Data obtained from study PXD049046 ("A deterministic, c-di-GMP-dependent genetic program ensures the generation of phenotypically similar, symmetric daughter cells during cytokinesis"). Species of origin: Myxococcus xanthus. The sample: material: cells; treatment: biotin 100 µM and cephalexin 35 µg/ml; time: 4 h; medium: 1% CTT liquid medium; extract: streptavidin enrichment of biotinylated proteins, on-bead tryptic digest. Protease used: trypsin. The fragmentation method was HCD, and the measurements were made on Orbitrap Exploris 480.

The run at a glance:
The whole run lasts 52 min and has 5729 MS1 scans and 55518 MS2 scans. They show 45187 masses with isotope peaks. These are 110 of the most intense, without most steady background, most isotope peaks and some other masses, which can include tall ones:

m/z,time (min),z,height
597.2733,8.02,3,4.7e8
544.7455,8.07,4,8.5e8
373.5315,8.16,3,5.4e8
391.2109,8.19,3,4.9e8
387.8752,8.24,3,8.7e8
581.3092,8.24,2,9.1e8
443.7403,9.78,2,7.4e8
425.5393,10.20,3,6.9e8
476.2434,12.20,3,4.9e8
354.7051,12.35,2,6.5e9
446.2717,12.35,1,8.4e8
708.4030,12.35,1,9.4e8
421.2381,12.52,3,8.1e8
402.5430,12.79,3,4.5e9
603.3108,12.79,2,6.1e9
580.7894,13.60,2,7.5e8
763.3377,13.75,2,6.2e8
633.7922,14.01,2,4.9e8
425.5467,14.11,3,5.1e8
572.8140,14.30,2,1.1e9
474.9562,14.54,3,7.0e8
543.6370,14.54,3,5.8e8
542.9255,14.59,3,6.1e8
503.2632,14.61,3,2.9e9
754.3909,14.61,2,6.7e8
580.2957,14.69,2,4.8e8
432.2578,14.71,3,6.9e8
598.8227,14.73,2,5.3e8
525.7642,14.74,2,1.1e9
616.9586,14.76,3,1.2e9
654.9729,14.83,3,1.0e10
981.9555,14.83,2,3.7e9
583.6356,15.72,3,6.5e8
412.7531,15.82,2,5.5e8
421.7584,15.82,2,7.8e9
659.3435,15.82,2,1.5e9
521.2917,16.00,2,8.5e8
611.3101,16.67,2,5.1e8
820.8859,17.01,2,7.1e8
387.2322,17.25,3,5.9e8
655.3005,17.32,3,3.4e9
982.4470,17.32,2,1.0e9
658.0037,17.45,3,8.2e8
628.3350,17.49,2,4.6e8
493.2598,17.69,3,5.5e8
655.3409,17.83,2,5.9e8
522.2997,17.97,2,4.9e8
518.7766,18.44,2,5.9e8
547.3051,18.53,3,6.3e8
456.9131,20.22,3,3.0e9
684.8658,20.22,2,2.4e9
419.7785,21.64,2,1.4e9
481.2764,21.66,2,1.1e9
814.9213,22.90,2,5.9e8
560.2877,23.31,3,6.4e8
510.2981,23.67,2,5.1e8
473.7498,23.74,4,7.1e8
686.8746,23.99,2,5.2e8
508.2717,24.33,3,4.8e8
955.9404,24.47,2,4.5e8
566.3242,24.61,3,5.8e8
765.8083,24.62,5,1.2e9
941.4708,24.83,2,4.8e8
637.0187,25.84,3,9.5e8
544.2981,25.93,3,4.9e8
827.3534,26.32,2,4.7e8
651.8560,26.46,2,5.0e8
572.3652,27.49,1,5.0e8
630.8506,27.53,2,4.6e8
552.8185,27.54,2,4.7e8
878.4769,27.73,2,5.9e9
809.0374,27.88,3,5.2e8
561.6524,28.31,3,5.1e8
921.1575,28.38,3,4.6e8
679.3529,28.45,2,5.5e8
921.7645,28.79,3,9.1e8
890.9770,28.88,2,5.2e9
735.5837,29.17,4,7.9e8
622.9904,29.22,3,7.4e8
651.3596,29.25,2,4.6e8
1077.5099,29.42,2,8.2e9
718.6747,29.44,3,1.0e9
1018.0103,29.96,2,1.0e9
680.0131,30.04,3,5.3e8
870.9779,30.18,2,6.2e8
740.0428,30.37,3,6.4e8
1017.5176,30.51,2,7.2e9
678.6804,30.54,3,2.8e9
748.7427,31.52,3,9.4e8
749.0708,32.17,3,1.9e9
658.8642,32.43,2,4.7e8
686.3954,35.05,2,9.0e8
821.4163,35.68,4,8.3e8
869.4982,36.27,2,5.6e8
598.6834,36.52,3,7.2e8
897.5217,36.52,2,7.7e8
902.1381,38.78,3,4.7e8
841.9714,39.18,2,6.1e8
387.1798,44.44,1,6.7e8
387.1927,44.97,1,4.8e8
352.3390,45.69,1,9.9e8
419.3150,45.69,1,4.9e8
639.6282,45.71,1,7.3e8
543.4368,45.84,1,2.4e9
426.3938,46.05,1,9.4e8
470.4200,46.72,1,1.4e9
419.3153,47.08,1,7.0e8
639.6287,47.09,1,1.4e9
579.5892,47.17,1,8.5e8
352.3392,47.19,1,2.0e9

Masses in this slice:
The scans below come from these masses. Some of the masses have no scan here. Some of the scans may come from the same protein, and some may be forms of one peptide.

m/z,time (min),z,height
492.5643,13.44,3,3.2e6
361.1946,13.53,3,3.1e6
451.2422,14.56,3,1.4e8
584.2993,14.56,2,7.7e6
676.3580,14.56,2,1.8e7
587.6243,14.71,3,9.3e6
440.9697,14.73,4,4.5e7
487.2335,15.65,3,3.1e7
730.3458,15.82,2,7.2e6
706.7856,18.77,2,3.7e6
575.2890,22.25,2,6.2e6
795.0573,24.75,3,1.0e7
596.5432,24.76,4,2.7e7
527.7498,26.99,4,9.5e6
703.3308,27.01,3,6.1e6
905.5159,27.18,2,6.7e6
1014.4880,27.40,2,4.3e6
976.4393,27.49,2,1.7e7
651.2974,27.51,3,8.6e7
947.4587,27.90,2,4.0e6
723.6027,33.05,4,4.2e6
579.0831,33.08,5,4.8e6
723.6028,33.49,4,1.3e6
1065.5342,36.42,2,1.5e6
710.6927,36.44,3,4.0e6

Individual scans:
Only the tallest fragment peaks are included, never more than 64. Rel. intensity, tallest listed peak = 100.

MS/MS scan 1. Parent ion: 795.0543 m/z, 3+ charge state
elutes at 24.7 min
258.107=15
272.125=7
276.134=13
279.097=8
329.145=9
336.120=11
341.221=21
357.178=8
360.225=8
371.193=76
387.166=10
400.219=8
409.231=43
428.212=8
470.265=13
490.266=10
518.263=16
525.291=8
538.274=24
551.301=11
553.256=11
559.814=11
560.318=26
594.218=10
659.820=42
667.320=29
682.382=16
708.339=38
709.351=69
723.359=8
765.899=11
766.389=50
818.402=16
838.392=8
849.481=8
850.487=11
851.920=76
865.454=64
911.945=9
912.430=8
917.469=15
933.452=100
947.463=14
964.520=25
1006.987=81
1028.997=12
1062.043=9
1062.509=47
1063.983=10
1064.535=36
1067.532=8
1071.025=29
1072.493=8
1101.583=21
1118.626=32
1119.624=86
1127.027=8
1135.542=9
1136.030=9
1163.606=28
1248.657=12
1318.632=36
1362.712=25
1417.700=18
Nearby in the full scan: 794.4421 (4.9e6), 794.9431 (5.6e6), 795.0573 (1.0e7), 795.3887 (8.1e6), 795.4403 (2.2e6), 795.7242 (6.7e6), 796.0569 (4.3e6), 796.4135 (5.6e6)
Rank 1: LEQFYDGIVGC[+57.0215]HVVVEEPHR (0.99)
From: RedA (redA, Q5U9F8)
Fragment annotation: [(409.231, "y3"), (538.274, "y4"), (667.320, "y5"), (766.389, "y6"), (865.454, "y7"), (964.520, "y8"), (1101.583, "y9"), (1318.632, "y11"), (659.820, "y11²⁺"), (1417.700, "y12"), (709.351, "y12²⁺"), (765.899, "y13²⁺"), (851.920, "y15²⁺"), (933.452, "y16²⁺"), (1006.987, "y17²⁺"), (1071.025, "y18²⁺"), (1135.542, "y19²⁺"), (371.193, "b3"), (518.263, "b4"), (1062.509, "y18-NH3²⁺"), (1127.027, "y19-NH3²⁺"), (490.266, "a4"), (258.107, "internal EQ"), (276.134, "internal QF"), (279.097, "internal YD"), (336.120, "internal YDG")]
Apparently also in the isolation window: GVDGVVFVADSQIER [z=2] - b3 272.125, b4 329.145, b5 428.212, y7 818.402, y8 917.469, y9 1064.535, y10 1163.606

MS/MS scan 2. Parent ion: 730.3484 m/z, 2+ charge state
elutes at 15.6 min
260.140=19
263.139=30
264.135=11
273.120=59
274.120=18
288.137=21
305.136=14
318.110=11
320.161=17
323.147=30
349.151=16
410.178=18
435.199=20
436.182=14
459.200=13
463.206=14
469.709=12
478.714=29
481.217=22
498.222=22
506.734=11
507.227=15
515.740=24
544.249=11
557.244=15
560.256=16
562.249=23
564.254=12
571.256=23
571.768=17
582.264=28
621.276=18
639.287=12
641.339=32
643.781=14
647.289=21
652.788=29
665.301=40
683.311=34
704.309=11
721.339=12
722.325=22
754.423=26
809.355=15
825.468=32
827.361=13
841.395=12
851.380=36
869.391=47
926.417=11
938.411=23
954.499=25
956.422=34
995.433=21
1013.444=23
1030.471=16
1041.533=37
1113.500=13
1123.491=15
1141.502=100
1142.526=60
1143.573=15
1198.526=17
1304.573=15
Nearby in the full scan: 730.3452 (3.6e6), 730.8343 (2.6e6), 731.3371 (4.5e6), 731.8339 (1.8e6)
Rank 1: GMETSEALSEHIR (0.90)
From: RedA (redA, Q5U9F8)
Fragment annotation: [(641.339, "y5"), (754.423, "y6"), (825.468, "y7"), (954.499, "y8"), (1041.533, "y9"), (318.110, "b3"), (721.339, "precursor-H2O²⁺")]

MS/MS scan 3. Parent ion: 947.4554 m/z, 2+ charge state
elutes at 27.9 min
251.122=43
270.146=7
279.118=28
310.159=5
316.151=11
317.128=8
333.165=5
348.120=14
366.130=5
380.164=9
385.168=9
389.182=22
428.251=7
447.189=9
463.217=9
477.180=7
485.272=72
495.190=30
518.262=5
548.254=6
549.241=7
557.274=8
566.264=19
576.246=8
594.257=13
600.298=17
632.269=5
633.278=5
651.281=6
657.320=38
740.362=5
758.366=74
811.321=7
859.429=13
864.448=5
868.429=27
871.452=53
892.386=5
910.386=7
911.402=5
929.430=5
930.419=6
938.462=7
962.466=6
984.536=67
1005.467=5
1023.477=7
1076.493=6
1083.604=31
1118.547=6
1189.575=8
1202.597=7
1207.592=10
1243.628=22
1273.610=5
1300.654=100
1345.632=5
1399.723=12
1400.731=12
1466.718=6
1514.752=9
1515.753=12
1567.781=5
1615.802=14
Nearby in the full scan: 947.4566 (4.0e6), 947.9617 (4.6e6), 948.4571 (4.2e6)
Rank 1: FMTDVGC[+57.0215]VLITGN[+0.9840]GPSPK (0.99)
From: 1,4-dihydroxy-2-naphthoyl-CoA synthase (menB, A0A4Y6B1Y3)
Fragment annotation: [(428.251, "y4"), (485.272, "y5"), (600.298, "y6"), (657.320, "y7"), (758.366, "y8"), (871.452, "y9"), (984.536, "y10"), (1083.604, "y11"), (1243.628, "y12"), (1300.654, "y13"), (1399.723, "y14"), (1514.752, "y15"), (1615.802, "y16"), (279.118, "b2"), (380.164, "b3"), (495.190, "b4"), (594.257, "b5"), (651.281, "b6"), (910.386, "b8"), (740.362, "y8-H2O"), (477.180, "b4-H2O"), (576.246, "b5-H2O"), (1118.547, "b10-H2O"), (251.122, "a2"), (566.264, "a5"), (316.151, "internal TDV"), (317.128, "internal VGC[+57.0215]"), (348.120, "internal MTD"), (447.189, "internal MTDV"), (1400.731, "y14 isotope"), (1515.753, "y15 isotope")]

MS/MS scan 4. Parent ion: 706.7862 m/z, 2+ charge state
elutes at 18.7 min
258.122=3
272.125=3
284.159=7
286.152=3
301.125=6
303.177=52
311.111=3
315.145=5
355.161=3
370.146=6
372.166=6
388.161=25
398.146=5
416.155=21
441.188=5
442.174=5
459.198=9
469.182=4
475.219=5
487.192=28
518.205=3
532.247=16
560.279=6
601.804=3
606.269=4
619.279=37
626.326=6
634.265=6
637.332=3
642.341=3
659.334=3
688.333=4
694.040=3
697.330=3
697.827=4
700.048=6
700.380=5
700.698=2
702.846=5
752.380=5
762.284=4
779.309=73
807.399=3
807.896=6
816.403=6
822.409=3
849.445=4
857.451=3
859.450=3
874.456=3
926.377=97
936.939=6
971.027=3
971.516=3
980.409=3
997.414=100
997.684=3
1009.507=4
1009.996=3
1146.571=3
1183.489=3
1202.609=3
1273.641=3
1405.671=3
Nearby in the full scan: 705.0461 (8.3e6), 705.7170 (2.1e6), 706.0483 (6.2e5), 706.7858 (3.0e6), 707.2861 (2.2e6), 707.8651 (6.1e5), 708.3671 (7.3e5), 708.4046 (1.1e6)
Rank 1: DGGWAFC[+57.0215]SGGDQR (0.99)
From: 1,4-dihydroxy-2-naphthoyl-CoA synthase (menB, A0A4Y6B1Y3)
Fragment annotation: [(303.177, "y2"), (532.247, "y5"), (619.279, "y6"), (779.309, "y7"), (926.377, "y8"), (997.414, "y9"), (1183.489, "y10"), (416.155, "b4"), (487.192, "b5"), (634.265, "b6"), (286.152, "y2-NH3"), (762.284, "y7-NH3"), (398.146, "b4-H2O"), (469.182, "b5-H2O"), (388.161, "a4"), (459.198, "a5"), (606.269, "a6"), (258.122, "internal WA"), (315.145, "internal GWA"), (372.166, "internal GGWA")]

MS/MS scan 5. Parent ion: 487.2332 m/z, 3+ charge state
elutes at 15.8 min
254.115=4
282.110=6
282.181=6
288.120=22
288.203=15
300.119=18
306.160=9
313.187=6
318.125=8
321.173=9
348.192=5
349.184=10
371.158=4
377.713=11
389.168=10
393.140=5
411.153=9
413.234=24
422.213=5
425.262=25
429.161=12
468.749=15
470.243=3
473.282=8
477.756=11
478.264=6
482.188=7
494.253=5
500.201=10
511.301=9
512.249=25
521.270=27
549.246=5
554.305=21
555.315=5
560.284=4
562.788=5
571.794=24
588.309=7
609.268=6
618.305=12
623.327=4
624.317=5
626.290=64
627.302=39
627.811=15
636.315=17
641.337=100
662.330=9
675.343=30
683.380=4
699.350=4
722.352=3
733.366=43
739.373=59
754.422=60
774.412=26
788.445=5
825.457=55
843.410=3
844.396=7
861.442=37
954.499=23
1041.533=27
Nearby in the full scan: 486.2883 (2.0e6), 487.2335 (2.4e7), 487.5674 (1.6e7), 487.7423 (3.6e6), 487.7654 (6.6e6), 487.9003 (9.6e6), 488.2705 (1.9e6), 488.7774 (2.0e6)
The same neutral mass as scan 2, in a different charge state and at about the same time. Recurring here: scan 2's y5, y6, y7, y8 and y9.
Rank 1: GMETSEALSEHIR (0.99)
From: RedA (redA, Q5U9F8)
Fragment annotation: [(288.203, "y2"), (425.262, "y3"), (554.305, "y4"), (641.337, "y5"), (321.173, "y5²⁺"), (754.422, "y6"), (377.713, "y6²⁺"), (825.457, "y7"), (413.234, "y7²⁺"), (954.499, "y8"), (477.756, "y8²⁺"), (1041.533, "y9"), (521.270, "y9²⁺"), (571.794, "y10²⁺"), (636.315, "y11²⁺"), (623.327, "y5-H2O"), (624.317, "y5-NH3"), (468.749, "y8-H2O²⁺"), (562.788, "y10-H2O²⁺"), (288.120, "internal SEA"), (389.168, "internal TSEA")]
Apparently also in the isolation window: SFINYSSR [z=2] - b3 348.192, y3 349.184, y4 512.249, y5 626.290, y6 739.373

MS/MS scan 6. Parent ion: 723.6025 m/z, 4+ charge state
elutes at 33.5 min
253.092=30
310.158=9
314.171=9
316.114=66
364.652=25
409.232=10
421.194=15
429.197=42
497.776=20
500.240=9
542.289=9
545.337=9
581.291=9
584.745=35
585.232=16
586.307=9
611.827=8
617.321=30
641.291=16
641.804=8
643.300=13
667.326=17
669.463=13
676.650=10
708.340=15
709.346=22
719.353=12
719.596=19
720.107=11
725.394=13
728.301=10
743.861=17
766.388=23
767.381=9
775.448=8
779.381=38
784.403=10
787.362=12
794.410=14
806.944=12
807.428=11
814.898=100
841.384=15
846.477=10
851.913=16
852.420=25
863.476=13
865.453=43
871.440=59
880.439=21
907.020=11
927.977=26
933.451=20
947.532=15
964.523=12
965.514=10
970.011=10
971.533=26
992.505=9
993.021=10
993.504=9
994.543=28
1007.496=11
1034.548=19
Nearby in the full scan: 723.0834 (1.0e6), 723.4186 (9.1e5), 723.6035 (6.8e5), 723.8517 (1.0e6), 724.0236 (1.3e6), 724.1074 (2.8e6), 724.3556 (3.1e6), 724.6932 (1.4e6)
Against scan 1, the neutral mass is about 508.24 Da heavier. Shared peaks include that scan's y3, y5, y6, y7, y8, y12²⁺, y15²⁺ and y16²⁺.
Rank 1: DHAGKLEQFYDGIVGC[+57.0215]HVVVEEPHR (0.90)
From: RedA (redA, Q5U9F8)
Fragment annotation: [(409.232, "y3"), (667.326, "y5"), (766.388, "y6"), (865.453, "y7"), (964.523, "y8"), (709.346, "y12²⁺"), (794.410, "y14²⁺"), (851.913, "y15²⁺"), (933.451, "y16²⁺"), (880.439, "y23³⁺"), (253.092, "b2"), (643.300, "b17³⁺"), (542.289, "y9-H2O²⁺"), (719.353, "precursor-NH3⁴⁺"), (852.420, "y15²⁺ isotope")]
Apparently also in the isolation window: DAELIAAADEHGMAMVLTGVR [z=3] - b3 316.114, b4 429.197, y5 545.337, y7 775.448, y10 1034.548

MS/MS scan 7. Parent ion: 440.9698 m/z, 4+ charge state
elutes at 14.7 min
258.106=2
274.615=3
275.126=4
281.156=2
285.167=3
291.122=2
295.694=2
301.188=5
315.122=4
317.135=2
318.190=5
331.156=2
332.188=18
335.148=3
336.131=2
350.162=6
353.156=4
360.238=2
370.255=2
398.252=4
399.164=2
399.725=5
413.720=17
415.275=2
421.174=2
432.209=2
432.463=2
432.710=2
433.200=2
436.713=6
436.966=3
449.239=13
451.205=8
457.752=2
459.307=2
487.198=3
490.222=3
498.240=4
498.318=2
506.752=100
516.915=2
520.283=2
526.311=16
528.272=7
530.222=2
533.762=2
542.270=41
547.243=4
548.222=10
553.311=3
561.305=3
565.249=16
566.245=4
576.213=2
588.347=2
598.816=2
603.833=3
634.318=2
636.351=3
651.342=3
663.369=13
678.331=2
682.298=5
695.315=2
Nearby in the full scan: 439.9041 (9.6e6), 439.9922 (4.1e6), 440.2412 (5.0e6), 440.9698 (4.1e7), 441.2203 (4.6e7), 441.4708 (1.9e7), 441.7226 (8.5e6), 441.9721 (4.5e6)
Rank 1: RQLQHYADALNTHHG (0.99)
From: RedA (redA, Q5U9F8)
Fragment annotation: [(350.162, "y3"), (451.205, "y4"), (565.249, "y5"), (678.331, "y6"), (285.167, "b2"), (398.252, "b3"), (526.311, "b4"), (663.369, "b5"), (332.188, "b5²⁺"), (413.720, "b6²⁺"), (449.239, "b7²⁺"), (506.752, "b8²⁺"), (542.270, "b9²⁺"), (598.816, "b10²⁺"), (433.200, "y4-H2O"), (547.243, "y5-H2O"), (548.222, "y5-NH3"), (274.615, "y5-NH3²⁺"), (331.156, "y6-NH3²⁺"), (498.240, "b8-NH3²⁺"), (533.762, "b9-NH3²⁺"), (370.255, "a3"), (498.318, "a4"), (436.713, "precursor-NH3⁴⁺"), (275.126, "internal HH"), (335.148, "internal NTH-H2O"), (353.156, "internal NTH"), (421.174, "internal YADA"), (487.198, "internal HYAD"), (436.966, "precursor-NH3⁴⁺ isotope")]

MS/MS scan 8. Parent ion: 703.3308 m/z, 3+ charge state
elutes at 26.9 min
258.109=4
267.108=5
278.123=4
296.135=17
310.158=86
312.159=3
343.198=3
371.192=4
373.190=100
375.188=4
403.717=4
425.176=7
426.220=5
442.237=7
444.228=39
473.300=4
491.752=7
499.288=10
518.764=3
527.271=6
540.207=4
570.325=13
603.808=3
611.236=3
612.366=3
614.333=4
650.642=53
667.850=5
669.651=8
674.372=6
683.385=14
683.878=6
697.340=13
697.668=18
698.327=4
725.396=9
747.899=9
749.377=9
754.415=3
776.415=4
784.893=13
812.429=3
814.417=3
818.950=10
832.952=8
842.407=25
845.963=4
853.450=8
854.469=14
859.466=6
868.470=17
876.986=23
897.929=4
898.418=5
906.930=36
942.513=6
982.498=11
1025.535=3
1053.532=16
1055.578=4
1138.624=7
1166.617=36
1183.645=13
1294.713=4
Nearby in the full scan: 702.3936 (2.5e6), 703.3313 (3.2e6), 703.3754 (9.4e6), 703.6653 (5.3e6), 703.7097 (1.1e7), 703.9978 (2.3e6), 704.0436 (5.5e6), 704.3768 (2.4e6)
Rank 1: TGHEDAYQAVTEAFDAARR (0.99)
From: RedA (redA, Q5U9F8)
Fragment annotation: [(473.300, "y4"), (403.717, "y7²⁺"), (518.764, "y9²⁺"), (603.808, "y11²⁺"), (667.850, "y12²⁺"), (749.377, "y13²⁺"), (784.893, "y14²⁺"), (842.407, "y15²⁺"), (906.930, "y16²⁺"), (650.642, "y17³⁺"), (669.651, "y18³⁺"), (296.135, "b3"), (425.176, "b4"), (540.207, "b5"), (611.236, "b6"), (897.929, "y16-H2O²⁺"), (898.418, "y16-NH3²⁺"), (278.123, "b3-H2O"), (697.340, "precursor-H2O³⁺"), (697.668, "precursor-NH3³⁺"), (258.109, "internal DAA")]

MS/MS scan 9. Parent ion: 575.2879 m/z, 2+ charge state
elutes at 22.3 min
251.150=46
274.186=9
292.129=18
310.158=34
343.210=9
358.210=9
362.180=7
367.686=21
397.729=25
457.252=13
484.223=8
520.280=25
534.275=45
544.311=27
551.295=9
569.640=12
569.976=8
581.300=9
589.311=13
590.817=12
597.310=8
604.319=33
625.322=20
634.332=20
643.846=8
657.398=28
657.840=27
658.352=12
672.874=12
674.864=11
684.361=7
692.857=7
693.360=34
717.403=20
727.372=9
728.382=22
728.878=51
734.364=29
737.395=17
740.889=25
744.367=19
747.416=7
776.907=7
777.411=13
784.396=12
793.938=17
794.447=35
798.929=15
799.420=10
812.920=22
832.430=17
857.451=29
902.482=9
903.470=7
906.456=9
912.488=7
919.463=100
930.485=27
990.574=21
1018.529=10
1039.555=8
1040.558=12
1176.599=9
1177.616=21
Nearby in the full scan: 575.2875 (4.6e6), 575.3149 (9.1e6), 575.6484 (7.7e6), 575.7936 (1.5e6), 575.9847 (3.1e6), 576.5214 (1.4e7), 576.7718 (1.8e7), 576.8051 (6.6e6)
Rank 1: MVSDIFNPAR (0.99)
From: 1,4-dihydroxy-2-naphthoyl-CoA synthase (menB, A0A4Y6B1Y3)
Fragment annotation: [(343.210, "y3"), (457.252, "y4"), (604.319, "y5"), (717.403, "y6"), (832.430, "y7"), (919.463, "y8"), (1018.529, "y9")]

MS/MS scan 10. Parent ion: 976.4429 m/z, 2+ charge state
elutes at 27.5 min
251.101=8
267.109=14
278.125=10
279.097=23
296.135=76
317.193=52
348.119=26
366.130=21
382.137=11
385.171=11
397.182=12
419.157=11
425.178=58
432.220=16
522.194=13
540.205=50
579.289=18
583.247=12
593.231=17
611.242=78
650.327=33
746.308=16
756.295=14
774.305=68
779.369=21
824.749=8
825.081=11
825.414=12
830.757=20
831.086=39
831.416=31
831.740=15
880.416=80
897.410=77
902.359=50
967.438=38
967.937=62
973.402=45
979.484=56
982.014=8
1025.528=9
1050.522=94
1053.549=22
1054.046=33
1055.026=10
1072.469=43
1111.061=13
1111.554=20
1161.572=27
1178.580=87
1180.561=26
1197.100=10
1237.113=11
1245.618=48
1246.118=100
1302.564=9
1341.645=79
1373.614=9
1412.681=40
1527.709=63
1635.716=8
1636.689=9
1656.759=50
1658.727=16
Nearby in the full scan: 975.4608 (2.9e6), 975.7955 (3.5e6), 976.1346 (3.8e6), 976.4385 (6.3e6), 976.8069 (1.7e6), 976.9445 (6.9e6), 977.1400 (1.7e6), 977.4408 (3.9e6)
Against scan 8, this peptide measures about 156.10 Da lighter. The peaks in common include scan 8's b3, b4, b5 and b6. Shifted by that mass: scan 8's y4 to 317.193 (y3 here).
Rank 1: TGHEDAYQAVTEAFDAAR (0.99)
From: RedA (redA, Q5U9F8)
Fragment annotation: [(317.193, "y3"), (432.220, "y4"), (579.289, "y5"), (650.327, "y6"), (779.369, "y7"), (880.416, "y8"), (979.484, "y9"), (1050.522, "y10"), (1178.580, "y11"), (1341.645, "y12"), (1412.681, "y13"), (1527.709, "y14"), (1656.759, "y15"), (897.410, "y16²⁺"), (296.135, "b3"), (425.178, "b4"), (540.205, "b5"), (611.242, "b6"), (774.305, "b7"), (902.359, "b8"), (973.402, "b9"), (1072.469, "b10"), (1302.564, "b12"), (278.125, "b3-H2O"), (522.194, "b5-H2O"), (593.231, "b6-H2O"), (756.295, "b7-H2O"), (397.182, "a4"), (583.247, "a6"), (746.308, "a7"), (967.438, "precursor-H2O²⁺"), (967.937, "precursor-NH3²⁺"), (267.109, "internal HE"), (382.137, "internal HED")]

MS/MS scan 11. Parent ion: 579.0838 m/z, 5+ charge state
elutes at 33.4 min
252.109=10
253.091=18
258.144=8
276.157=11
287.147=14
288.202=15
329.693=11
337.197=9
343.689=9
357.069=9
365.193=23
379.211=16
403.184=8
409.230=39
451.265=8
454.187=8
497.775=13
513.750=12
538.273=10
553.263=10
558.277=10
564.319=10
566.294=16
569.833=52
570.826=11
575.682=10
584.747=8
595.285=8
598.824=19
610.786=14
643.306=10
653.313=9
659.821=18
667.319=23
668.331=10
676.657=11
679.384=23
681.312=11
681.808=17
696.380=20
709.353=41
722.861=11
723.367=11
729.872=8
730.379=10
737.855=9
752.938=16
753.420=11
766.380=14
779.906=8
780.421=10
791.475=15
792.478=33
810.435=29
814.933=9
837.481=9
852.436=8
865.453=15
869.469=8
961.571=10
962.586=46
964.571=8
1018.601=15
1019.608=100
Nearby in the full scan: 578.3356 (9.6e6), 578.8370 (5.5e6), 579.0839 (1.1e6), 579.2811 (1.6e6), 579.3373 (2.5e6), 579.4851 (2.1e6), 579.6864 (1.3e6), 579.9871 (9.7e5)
The same neutral mass as scan 6, in a different charge state and at about the same time. The peaks in common include scan 6's b2, b17³⁺, y3, y5, y6, y7 and y12²⁺.
Rank 1: DHAGKLEQFYDGIVGC[+57.0215]HVVVEEPHR (0.99)
From: RedA (redA, Q5U9F8)
Fragment annotation: [(409.230, "y3"), (538.273, "y4"), (667.319, "y5"), (766.380, "y6"), (865.453, "y7"), (659.821, "y11²⁺"), (709.353, "y12²⁺"), (253.091, "b2"), (513.750, "b9²⁺"), (595.285, "b10²⁺"), (681.312, "b12²⁺"), (737.855, "b13²⁺"), (643.306, "b17³⁺"), (575.682, "precursor-NH3⁵⁺"), (454.187, "internal VGC[+57.0215]H"), (681.808, "b12²⁺ isotope")]
Apparently also in the isolation window: HGGILQYVLR [z=2] - b3 252.109, y2 288.202, b4 365.193, y6 791.475, y9 1018.601

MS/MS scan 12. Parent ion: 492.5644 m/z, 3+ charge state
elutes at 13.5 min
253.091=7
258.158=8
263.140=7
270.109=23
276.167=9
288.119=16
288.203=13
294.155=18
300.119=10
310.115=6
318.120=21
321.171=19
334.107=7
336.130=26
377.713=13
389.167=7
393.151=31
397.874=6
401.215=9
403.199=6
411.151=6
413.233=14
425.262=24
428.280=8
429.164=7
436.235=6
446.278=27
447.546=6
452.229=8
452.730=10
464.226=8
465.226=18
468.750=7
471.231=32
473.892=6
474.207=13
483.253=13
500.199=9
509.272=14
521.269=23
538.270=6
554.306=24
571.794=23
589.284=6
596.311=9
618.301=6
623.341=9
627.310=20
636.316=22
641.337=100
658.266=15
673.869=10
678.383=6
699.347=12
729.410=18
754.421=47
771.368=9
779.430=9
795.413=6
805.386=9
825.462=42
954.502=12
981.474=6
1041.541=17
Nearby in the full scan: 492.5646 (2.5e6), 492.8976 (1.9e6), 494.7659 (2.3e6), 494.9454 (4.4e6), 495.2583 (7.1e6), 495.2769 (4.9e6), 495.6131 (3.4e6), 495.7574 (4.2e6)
Relative to scan 2, this peptide measures about 15.99 Da heavier. The peaks in common include scan 2's y5, y6, y7, y8 and y9. Shifted by that mass: scan 2's b3 to 334.107.
Rank 1: GM[+15.9949]ETSEALSEHIR (0.99)
From: RedA (redA, Q5U9F8)
Fragment annotation: [(288.203, "y2"), (425.262, "y3"), (554.306, "y4"), (641.337, "y5"), (321.171, "y5²⁺"), (754.421, "y6"), (377.713, "y6²⁺"), (825.462, "y7"), (413.233, "y7²⁺"), (954.502, "y8"), (1041.541, "y9"), (521.269, "y9²⁺"), (571.794, "y10²⁺"), (636.316, "y11²⁺"), (334.107, "b3"), (468.750, "y8-H2O²⁺"), (627.310, "y11-H2O²⁺"), (270.109, "b3-CH4SO"), (658.266, "b7-CH4SO"), (471.231, "precursor-CH4SO³⁺"), (288.119, "internal SEA"), (389.167, "internal TSEA")]

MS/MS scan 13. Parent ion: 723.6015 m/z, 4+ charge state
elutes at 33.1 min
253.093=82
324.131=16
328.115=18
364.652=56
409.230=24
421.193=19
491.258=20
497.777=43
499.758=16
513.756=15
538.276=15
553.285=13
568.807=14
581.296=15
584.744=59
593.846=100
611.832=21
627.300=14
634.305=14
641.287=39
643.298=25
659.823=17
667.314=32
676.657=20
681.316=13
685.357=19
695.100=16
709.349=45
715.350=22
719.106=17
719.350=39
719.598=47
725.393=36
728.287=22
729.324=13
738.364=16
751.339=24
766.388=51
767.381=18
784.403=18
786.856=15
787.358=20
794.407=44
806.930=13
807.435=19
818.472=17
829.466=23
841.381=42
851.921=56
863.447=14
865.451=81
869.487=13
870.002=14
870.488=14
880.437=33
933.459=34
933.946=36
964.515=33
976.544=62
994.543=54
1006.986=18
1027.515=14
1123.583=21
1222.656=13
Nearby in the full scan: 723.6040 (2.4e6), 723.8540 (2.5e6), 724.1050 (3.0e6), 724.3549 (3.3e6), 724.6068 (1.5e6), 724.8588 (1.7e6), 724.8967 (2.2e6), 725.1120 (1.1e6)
The same precursor as scan 6 and at about the same time. Recurring here: that scan's y6, y7, y8, y12²⁺, y14²⁺, y15²⁺, y16²⁺ and y23³⁺.
Rank 1: DHAGKLEQFYDGIVGC[+57.0215]HVVVEEPHR (0.99)
From: RedA (redA, Q5U9F8)
Fragment annotation: [(409.230, "y3"), (538.276, "y4"), (667.314, "y5"), (766.388, "y6"), (865.451, "y7"), (964.515, "y8"), (659.823, "y11²⁺"), (709.349, "y12²⁺"), (794.407, "y14²⁺"), (851.921, "y15²⁺"), (933.459, "y16²⁺"), (1006.986, "y17²⁺"), (880.437, "y23³⁺"), (253.093, "b2"), (324.131, "b3"), (513.756, "b9²⁺"), (681.316, "b12²⁺"), (643.298, "b17³⁺"), (719.106, "precursor-H2O⁴⁺"), (719.350, "precursor-NH3⁴⁺"), (719.598, "precursor-NH3⁴⁺ isotope")]
Apparently also in the isolation window: RMMGHDLPDDLYGAVVEPLGHVSAASR [z=4] - y5 491.258, y8 784.403, b7 841.381, y10 994.543, y11 1123.583, y12 1222.656

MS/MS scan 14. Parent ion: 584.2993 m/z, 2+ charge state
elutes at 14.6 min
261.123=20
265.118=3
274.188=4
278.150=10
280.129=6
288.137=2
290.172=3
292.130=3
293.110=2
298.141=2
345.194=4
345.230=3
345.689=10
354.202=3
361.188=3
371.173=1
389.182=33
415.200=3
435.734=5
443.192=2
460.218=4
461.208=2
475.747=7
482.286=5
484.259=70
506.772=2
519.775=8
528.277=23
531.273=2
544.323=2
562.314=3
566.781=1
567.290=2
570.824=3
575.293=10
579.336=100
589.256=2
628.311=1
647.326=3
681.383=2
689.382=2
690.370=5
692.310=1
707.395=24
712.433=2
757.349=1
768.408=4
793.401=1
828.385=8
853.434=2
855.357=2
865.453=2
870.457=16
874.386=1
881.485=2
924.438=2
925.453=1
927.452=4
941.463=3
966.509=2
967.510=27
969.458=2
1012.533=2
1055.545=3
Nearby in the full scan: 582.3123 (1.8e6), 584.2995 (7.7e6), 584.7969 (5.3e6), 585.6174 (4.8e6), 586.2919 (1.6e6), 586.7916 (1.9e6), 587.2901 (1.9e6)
Rank 1: EAPYQPHAVR (0.99)
From: Oxidoreductase, aldo/keto reductase family (MXAN_4003, Q1D590)
Fragment annotation: [(274.188, "y2"), (345.230, "y3"), (482.286, "y4"), (579.336, "y5"), (290.172, "y5²⁺"), (707.395, "y6"), (354.202, "y6²⁺"), (870.457, "y7"), (435.734, "y7²⁺"), (967.510, "y8"), (484.259, "y8²⁺"), (519.775, "y9²⁺"), (298.141, "b3"), (461.208, "b4"), (589.256, "b5"), (562.314, "y5-NH3"), (690.370, "y6-NH3"), (345.689, "y6-NH3²⁺"), (853.434, "y7-NH3"), (475.747, "y8-NH3²⁺"), (280.129, "b3-H2O"), (443.192, "b4-H2O"), (575.293, "precursor-H2O²⁺"), (261.123, "internal PY"), (292.130, "internal YQ"), (389.182, "internal PYQ"), (460.218, "internal APYQ")]

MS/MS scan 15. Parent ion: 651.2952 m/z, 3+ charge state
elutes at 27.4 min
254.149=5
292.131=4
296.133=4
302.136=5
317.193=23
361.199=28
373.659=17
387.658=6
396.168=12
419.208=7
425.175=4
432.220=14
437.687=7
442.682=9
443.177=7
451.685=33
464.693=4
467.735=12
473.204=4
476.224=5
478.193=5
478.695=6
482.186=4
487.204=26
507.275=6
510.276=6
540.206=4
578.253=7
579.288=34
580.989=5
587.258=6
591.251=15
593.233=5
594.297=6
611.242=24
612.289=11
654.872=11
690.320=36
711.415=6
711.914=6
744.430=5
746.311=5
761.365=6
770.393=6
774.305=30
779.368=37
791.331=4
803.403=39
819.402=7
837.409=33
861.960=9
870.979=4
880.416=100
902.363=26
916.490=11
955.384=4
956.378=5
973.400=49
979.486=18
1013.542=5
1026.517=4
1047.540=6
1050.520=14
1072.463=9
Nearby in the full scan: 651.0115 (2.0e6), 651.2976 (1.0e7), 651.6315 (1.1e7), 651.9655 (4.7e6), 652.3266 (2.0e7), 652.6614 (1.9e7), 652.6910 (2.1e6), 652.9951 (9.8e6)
The same neutral mass as scan 10, at another charge and at about the same time. The peaks in common include scan 10's b10, y3, y4, y5, y7, y8, y9 and y10.
Rank 1: TGHEDAYQAVTEAFDAAR (0.99)
From: RedA (redA, Q5U9F8)
Fragment annotation: [(317.193, "y3"), (432.220, "y4"), (579.288, "y5"), (779.368, "y7"), (880.416, "y8"), (979.486, "y9"), (1050.520, "y10"), (296.133, "b3"), (425.175, "b4"), (540.206, "b5"), (611.242, "b6"), (774.305, "b7"), (387.658, "b7²⁺"), (902.363, "b8"), (451.685, "b8²⁺"), (973.400, "b9"), (487.204, "b9²⁺"), (1072.463, "b10"), (587.258, "b11²⁺"), (761.365, "y7-H2O"), (593.233, "b6-H2O"), (442.682, "b8-H2O²⁺"), (955.384, "b9-H2O"), (956.378, "b9-NH3"), (478.695, "b9-NH3²⁺"), (578.253, "b11-H2O²⁺"), (746.311, "a7"), (292.131, "internal YQ"), (302.136, "internal TEA"), (478.193, "internal DAYQ")]

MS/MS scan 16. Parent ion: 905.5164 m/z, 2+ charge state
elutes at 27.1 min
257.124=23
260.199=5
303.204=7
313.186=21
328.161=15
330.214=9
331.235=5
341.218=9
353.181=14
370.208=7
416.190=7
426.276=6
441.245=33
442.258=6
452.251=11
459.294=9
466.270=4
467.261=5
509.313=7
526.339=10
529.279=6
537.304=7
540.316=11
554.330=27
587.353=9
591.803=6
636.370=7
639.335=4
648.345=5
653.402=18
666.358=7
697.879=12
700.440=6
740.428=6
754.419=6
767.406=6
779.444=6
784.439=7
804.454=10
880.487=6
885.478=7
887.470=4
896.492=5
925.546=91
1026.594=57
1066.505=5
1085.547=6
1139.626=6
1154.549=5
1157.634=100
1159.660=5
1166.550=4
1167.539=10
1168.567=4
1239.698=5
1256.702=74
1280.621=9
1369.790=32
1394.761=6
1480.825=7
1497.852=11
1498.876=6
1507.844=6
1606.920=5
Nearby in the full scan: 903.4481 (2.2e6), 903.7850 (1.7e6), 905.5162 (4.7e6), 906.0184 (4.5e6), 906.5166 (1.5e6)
Rank 1: LAQQLVMTPQLQQAIK (0.99)
From: RNA polymerase sigma-54 factor (rpoN, O54393)
Fragment annotation: [(260.199, "y2"), (331.235, "y3"), (459.294, "y4"), (587.353, "y5"), (700.440, "y6"), (925.546, "y8"), (1026.594, "y9"), (1157.634, "y10"), (1256.702, "y11"), (1369.790, "y12"), (1497.852, "y13"), (313.186, "b3"), (441.245, "b4"), (554.330, "b5"), (653.402, "b6"), (784.439, "b7"), (885.478, "b8"), (1139.626, "y10-H2O"), (1480.825, "y13-NH3"), (740.428, "y13-H2O²⁺"), (804.454, "y14-H2O²⁺"), (537.304, "b5-NH3"), (636.370, "b6-NH3"), (767.406, "b7-NH3"), (526.339, "a5"), (257.124, "internal QQ"), (328.161, "internal AQQ"), (341.218, "internal QLV"), (370.208, "internal QQL"), (467.261, "internal PQLQ"), (666.358, "internal PQLQQA")]

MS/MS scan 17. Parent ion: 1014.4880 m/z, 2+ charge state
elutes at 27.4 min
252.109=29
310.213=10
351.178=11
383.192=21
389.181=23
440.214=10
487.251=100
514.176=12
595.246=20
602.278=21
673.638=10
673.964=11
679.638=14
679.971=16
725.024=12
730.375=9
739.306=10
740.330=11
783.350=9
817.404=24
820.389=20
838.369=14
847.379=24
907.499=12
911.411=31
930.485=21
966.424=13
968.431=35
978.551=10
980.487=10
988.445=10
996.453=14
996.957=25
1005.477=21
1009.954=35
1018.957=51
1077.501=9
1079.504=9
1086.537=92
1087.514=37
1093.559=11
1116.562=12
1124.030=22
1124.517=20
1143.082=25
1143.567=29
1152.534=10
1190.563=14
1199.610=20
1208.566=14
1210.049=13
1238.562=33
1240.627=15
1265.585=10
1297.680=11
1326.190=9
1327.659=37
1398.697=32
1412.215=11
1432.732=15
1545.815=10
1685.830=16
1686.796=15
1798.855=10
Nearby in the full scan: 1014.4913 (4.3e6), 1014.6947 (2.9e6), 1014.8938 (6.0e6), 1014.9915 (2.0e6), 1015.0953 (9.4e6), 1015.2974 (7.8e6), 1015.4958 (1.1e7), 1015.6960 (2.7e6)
Rank 1: QTDADVASFDAGYGSALLAR (0.90)
From: 1,4-dihydroxy-2-naphthoyl-CoA synthase (menB, A0A4Y6B1Y3)
Fragment annotation: [(907.499, "y9"), (1093.559, "y11"), (1240.627, "y12"), (1327.659, "y13"), (1398.697, "y14"), (1798.855, "y18"), (514.176, "b5-NH3"), (1005.477, "precursor-H2O²⁺")]

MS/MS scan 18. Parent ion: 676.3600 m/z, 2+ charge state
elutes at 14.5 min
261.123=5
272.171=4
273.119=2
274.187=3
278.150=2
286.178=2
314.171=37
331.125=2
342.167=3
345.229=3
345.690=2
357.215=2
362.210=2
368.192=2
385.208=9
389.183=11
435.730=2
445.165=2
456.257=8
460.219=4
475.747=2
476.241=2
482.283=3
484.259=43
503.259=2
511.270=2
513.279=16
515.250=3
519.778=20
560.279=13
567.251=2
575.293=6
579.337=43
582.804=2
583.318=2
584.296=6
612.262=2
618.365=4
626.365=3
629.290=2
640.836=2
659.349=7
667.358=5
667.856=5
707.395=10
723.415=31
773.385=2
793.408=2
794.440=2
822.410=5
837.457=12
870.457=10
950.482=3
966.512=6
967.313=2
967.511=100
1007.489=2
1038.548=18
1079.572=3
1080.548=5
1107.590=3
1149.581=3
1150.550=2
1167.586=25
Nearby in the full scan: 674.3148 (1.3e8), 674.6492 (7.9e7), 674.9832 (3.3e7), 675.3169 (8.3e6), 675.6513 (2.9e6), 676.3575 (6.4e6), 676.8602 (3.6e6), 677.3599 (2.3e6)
Relative to scan 14, this peptide measures about 184.12 Da heavier. The two peak together, so the shorter may have broken off the longer in the ion source. Recurring here: scan 14's y4, y5, y6, y7, y7²⁺, y8, y8²⁺ and y9²⁺. Shifted by that mass: that scan's b5 to 773.385 (b7 here).
Rank 1: ALEAPYQPHAVR (0.99)
From: Oxidoreductase, aldo/keto reductase family (MXAN_4003, Q1D590)
Fragment annotation: [(274.187, "y2"), (482.283, "y4"), (579.337, "y5"), (707.395, "y6"), (870.457, "y7"), (435.730, "y7²⁺"), (967.511, "y8"), (484.259, "y8²⁺"), (1038.548, "y9"), (519.778, "y9²⁺"), (1167.586, "y10"), (584.296, "y10²⁺"), (640.836, "y11²⁺"), (314.171, "b3"), (385.208, "b4"), (773.385, "b7"), (1007.489, "b9"), (345.690, "y6-NH3²⁺"), (950.482, "y8-NH3"), (475.747, "y8-NH3²⁺"), (511.270, "y9-NH3²⁺"), (1149.581, "y10-H2O"), (575.293, "y10-H2O²⁺"), (286.178, "a3"), (357.215, "a4"), (667.358, "precursor-H2O²⁺"), (261.123, "internal PY"), (389.183, "internal PYQ"), (460.219, "internal APYQ"), (667.856, "precursor-H2O²⁺ isotope")]

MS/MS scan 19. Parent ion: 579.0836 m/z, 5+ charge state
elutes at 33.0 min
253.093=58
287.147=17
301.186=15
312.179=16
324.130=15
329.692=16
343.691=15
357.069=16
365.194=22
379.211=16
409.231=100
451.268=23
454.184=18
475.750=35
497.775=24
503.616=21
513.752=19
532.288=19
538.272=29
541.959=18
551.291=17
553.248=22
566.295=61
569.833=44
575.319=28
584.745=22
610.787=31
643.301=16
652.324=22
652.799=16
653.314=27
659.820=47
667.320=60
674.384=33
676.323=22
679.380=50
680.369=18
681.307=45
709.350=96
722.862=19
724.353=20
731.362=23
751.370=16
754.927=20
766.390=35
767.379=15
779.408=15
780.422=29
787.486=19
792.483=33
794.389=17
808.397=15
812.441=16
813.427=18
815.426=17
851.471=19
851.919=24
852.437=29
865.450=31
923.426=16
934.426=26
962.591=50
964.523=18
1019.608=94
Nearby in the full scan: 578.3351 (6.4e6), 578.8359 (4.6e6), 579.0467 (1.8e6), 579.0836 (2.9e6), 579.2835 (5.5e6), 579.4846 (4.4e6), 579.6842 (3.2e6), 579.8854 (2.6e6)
The same neutral mass as scan 6, at another charge. Recurring here: scan 6's b17³⁺, y3, y5, y6, y7, y8, y12²⁺ and y15²⁺.
Rank 1: DHAGKLEQFYDGIVGC[+57.0215]HVVVEEPHR (0.99)
From: RedA (redA, Q5U9F8)
Fragment annotation: [(312.179, "y2"), (409.231, "y3"), (538.272, "y4"), (667.320, "y5"), (766.390, "y6"), (865.450, "y7"), (964.523, "y8"), (551.291, "y9²⁺"), (659.820, "y11²⁺"), (709.350, "y12²⁺"), (851.919, "y15²⁺"), (253.093, "b2"), (324.130, "b3"), (751.370, "b7"), (513.752, "b9²⁺"), (652.799, "b11²⁺"), (681.307, "b12²⁺"), (643.301, "b17³⁺"), (676.323, "b18³⁺"), (454.184, "internal VGC[+57.0215]H")]
Apparently also in the isolation window: LAVVMGHSHC[+57.0215]GAIQATLDYLR [z=4] - y3 451.268, y4 566.295, y5 679.380, y6 780.422

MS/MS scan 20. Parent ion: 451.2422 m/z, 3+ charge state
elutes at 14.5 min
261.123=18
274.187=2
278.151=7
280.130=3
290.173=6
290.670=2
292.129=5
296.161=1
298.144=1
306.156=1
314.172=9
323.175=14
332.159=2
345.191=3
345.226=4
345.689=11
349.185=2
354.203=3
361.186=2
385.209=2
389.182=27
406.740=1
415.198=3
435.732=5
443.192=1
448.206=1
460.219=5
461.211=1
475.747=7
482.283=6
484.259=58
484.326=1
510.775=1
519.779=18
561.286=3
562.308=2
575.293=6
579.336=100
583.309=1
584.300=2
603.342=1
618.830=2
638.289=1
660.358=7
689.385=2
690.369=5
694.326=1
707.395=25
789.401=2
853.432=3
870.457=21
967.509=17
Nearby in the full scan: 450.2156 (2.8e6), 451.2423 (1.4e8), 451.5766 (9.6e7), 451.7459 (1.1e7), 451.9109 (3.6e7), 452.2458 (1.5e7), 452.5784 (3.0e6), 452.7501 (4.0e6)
The same neutral mass as scan 18, at another charge and at about the same time. The peaks in common include that scan's y5, y6, y7, y7²⁺, y8, y8²⁺, y9²⁺ and y10²⁺.
Rank 1: ALEAPYQPHAVR (0.99)
From: Oxidoreductase, aldo/keto reductase family (MXAN_4003, Q1D590)
Fragment annotation: [(274.187, "y2"), (345.226, "y3"), (482.283, "y4"), (579.336, "y5"), (290.173, "y5²⁺"), (707.395, "y6"), (354.203, "y6²⁺"), (870.457, "y7"), (435.732, "y7²⁺"), (967.509, "y8"), (484.259, "y8²⁺"), (519.779, "y9²⁺"), (584.300, "y10²⁺"), (314.172, "b3"), (385.209, "b4"), (562.308, "y5-NH3"), (690.369, "y6-NH3"), (345.689, "y6-NH3²⁺"), (853.432, "y7-NH3"), (475.747, "y8-NH3²⁺"), (575.293, "y10-H2O²⁺"), (296.161, "b3-H2O"), (261.123, "internal PY"), (292.129, "internal YQ"), (306.156, "internal PHA"), (332.159, "internal APY"), (389.182, "internal PYQ"), (460.219, "internal APYQ")]

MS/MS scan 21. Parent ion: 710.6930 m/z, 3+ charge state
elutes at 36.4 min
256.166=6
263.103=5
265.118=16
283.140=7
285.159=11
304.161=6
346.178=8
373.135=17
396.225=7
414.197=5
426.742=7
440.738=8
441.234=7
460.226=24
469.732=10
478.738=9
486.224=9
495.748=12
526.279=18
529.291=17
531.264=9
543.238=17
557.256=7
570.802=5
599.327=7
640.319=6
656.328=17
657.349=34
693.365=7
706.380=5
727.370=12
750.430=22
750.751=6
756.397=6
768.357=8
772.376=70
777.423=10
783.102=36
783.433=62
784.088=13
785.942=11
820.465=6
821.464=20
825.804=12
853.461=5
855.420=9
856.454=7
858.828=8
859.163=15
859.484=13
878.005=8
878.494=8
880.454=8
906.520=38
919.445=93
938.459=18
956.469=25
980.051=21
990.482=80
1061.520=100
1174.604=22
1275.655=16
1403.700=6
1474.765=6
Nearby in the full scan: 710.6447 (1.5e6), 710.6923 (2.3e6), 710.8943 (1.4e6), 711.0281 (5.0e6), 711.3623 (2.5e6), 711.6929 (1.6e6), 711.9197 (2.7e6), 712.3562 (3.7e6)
Rank 1: GERIEARWAAALSATEDAGR (0.90)
From: SNF2/helicase domain protein (MXAN_7274, Q1CW36)
Fragment annotation: [(919.445, "y9"), (460.226, "y9²⁺"), (990.482, "y10"), (495.748, "y10²⁺"), (1061.520, "y11"), (531.264, "y11²⁺"), (1474.765, "y14"), (656.328, "b6"), (570.802, "b10²⁺"), (706.380, "b13²⁺"), (265.118, "y5-H2O²⁺"), (526.279, "b9-H2O²⁺"), (256.166, "internal AAL"), (373.135, "internal EDAG")]

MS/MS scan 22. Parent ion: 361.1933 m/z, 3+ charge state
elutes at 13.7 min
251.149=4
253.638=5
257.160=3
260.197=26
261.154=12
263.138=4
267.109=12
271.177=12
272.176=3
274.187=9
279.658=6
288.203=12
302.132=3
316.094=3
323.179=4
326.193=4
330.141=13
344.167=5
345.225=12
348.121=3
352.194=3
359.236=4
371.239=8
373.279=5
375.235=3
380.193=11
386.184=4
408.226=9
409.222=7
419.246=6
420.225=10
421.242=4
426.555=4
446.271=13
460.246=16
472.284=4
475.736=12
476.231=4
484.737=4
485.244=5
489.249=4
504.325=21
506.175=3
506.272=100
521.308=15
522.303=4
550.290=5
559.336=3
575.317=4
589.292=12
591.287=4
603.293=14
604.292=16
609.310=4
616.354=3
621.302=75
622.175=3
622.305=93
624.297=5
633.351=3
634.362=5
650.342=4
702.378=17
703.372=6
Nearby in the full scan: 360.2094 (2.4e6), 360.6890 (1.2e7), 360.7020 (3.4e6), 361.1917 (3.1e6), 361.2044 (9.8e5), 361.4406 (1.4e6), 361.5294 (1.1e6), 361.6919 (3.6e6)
Rank 1: LEHLEDAVR (0.99)
From: Oxidoreductase, aldo/keto reductase family (MXAN_4003, Q1D590)
Fragment annotation: [(274.187, "y2"), (345.225, "y3"), (460.246, "y4"), (589.292, "y5"), (702.378, "y6"), (420.225, "y7²⁺"), (484.737, "y8²⁺"), (380.193, "b3"), (257.160, "y2-NH3"), (475.736, "y8-H2O²⁺"), (476.231, "y8-NH3²⁺"), (352.194, "a3")]

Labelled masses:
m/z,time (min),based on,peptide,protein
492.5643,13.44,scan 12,GM[+15.9949]ETSEALSEHIR,redA
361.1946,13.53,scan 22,LEHLEDAVR,"Oxidoreductase, aldo/keto reductase family (Q1D590)"
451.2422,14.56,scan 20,ALEAPYQPHAVR,"Oxidoreductase, aldo/keto reductase family (Q1D590)"
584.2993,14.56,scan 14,EAPYQPHAVR,"Oxidoreductase, aldo/keto reductase family (Q1D590)"
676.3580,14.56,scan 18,ALEAPYQPHAVR,"Oxidoreductase, aldo/keto reductase family (Q1D590)"
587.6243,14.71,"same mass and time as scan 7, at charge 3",RQLQHYADALNTHHG,redA
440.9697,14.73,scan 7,RQLQHYADALNTHHG,redA
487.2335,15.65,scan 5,GMETSEALSEHIR,redA
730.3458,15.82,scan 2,GMETSEALSEHIR,redA
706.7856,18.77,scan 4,DGGWAFC[+57.0215]SGGDQR,menB
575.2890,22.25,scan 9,MVSDIFNPAR,menB
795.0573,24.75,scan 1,LEQFYDGIVGC[+57.0215]HVVVEEPHR,redA
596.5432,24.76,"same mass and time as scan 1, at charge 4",LEQFYDGIVGC[+57.0215]HVVVEEPHR,redA
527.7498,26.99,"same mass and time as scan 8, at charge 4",TGHEDAYQAVTEAFDAARR,redA
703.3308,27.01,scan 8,TGHEDAYQAVTEAFDAARR,redA
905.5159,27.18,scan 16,LAQQLVMTPQLQQAIK,rpoN
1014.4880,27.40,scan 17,QTDADVASFDAGYGSALLAR,menB
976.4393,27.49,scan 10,TGHEDAYQAVTEAFDAAR,redA
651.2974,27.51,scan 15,TGHEDAYQAVTEAFDAAR,redA
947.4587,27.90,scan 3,FMTDVGC[+57.0215]VLITGN[+0.9840]GPSPK,menB
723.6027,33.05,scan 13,DHAGKLEQFYDGIVGC[+57.0215]HVVVEEPHR,redA
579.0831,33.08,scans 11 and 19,DHAGKLEQFYDGIVGC[+57.0215]HVVVEEPHR,redA
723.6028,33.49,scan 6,DHAGKLEQFYDGIVGC[+57.0215]HVVVEEPHR,redA
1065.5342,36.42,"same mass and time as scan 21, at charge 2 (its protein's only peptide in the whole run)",GERIEARWAAALSATEDAGR,SNF2/helicase domain protein (Q1CW36) (rests on one peptide)
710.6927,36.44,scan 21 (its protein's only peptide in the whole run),GERIEARWAAALSATEDAGR,SNF2/helicase domain protein (Q1CW36) (rests on one peptide)

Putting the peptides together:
- Scans 1, 2, 5, 6, 7, 8, 10, 11, 12, 13, 15 and 19: 6 peptides of RedA (redA, Q5U9F8). These scans cover residues 72-109 and 140-172 of its 172 residues.
- Scans 3, 4, 9 and 17: 4 peptides of 1,4-dihydroxy-2-naphthoyl-CoA synthase (menB, A0A4Y6B1Y3). These scans cover residues 1-10, 63-93 and 166-185 of its 297 residues.
- Scans 14, 18, 20 and 22: 3 peptides of Oxidoreductase, aldo/keto reductase family (MXAN_4003, Q1D590). These scans cover residues 292-300 and 313-324 of its 326 residues.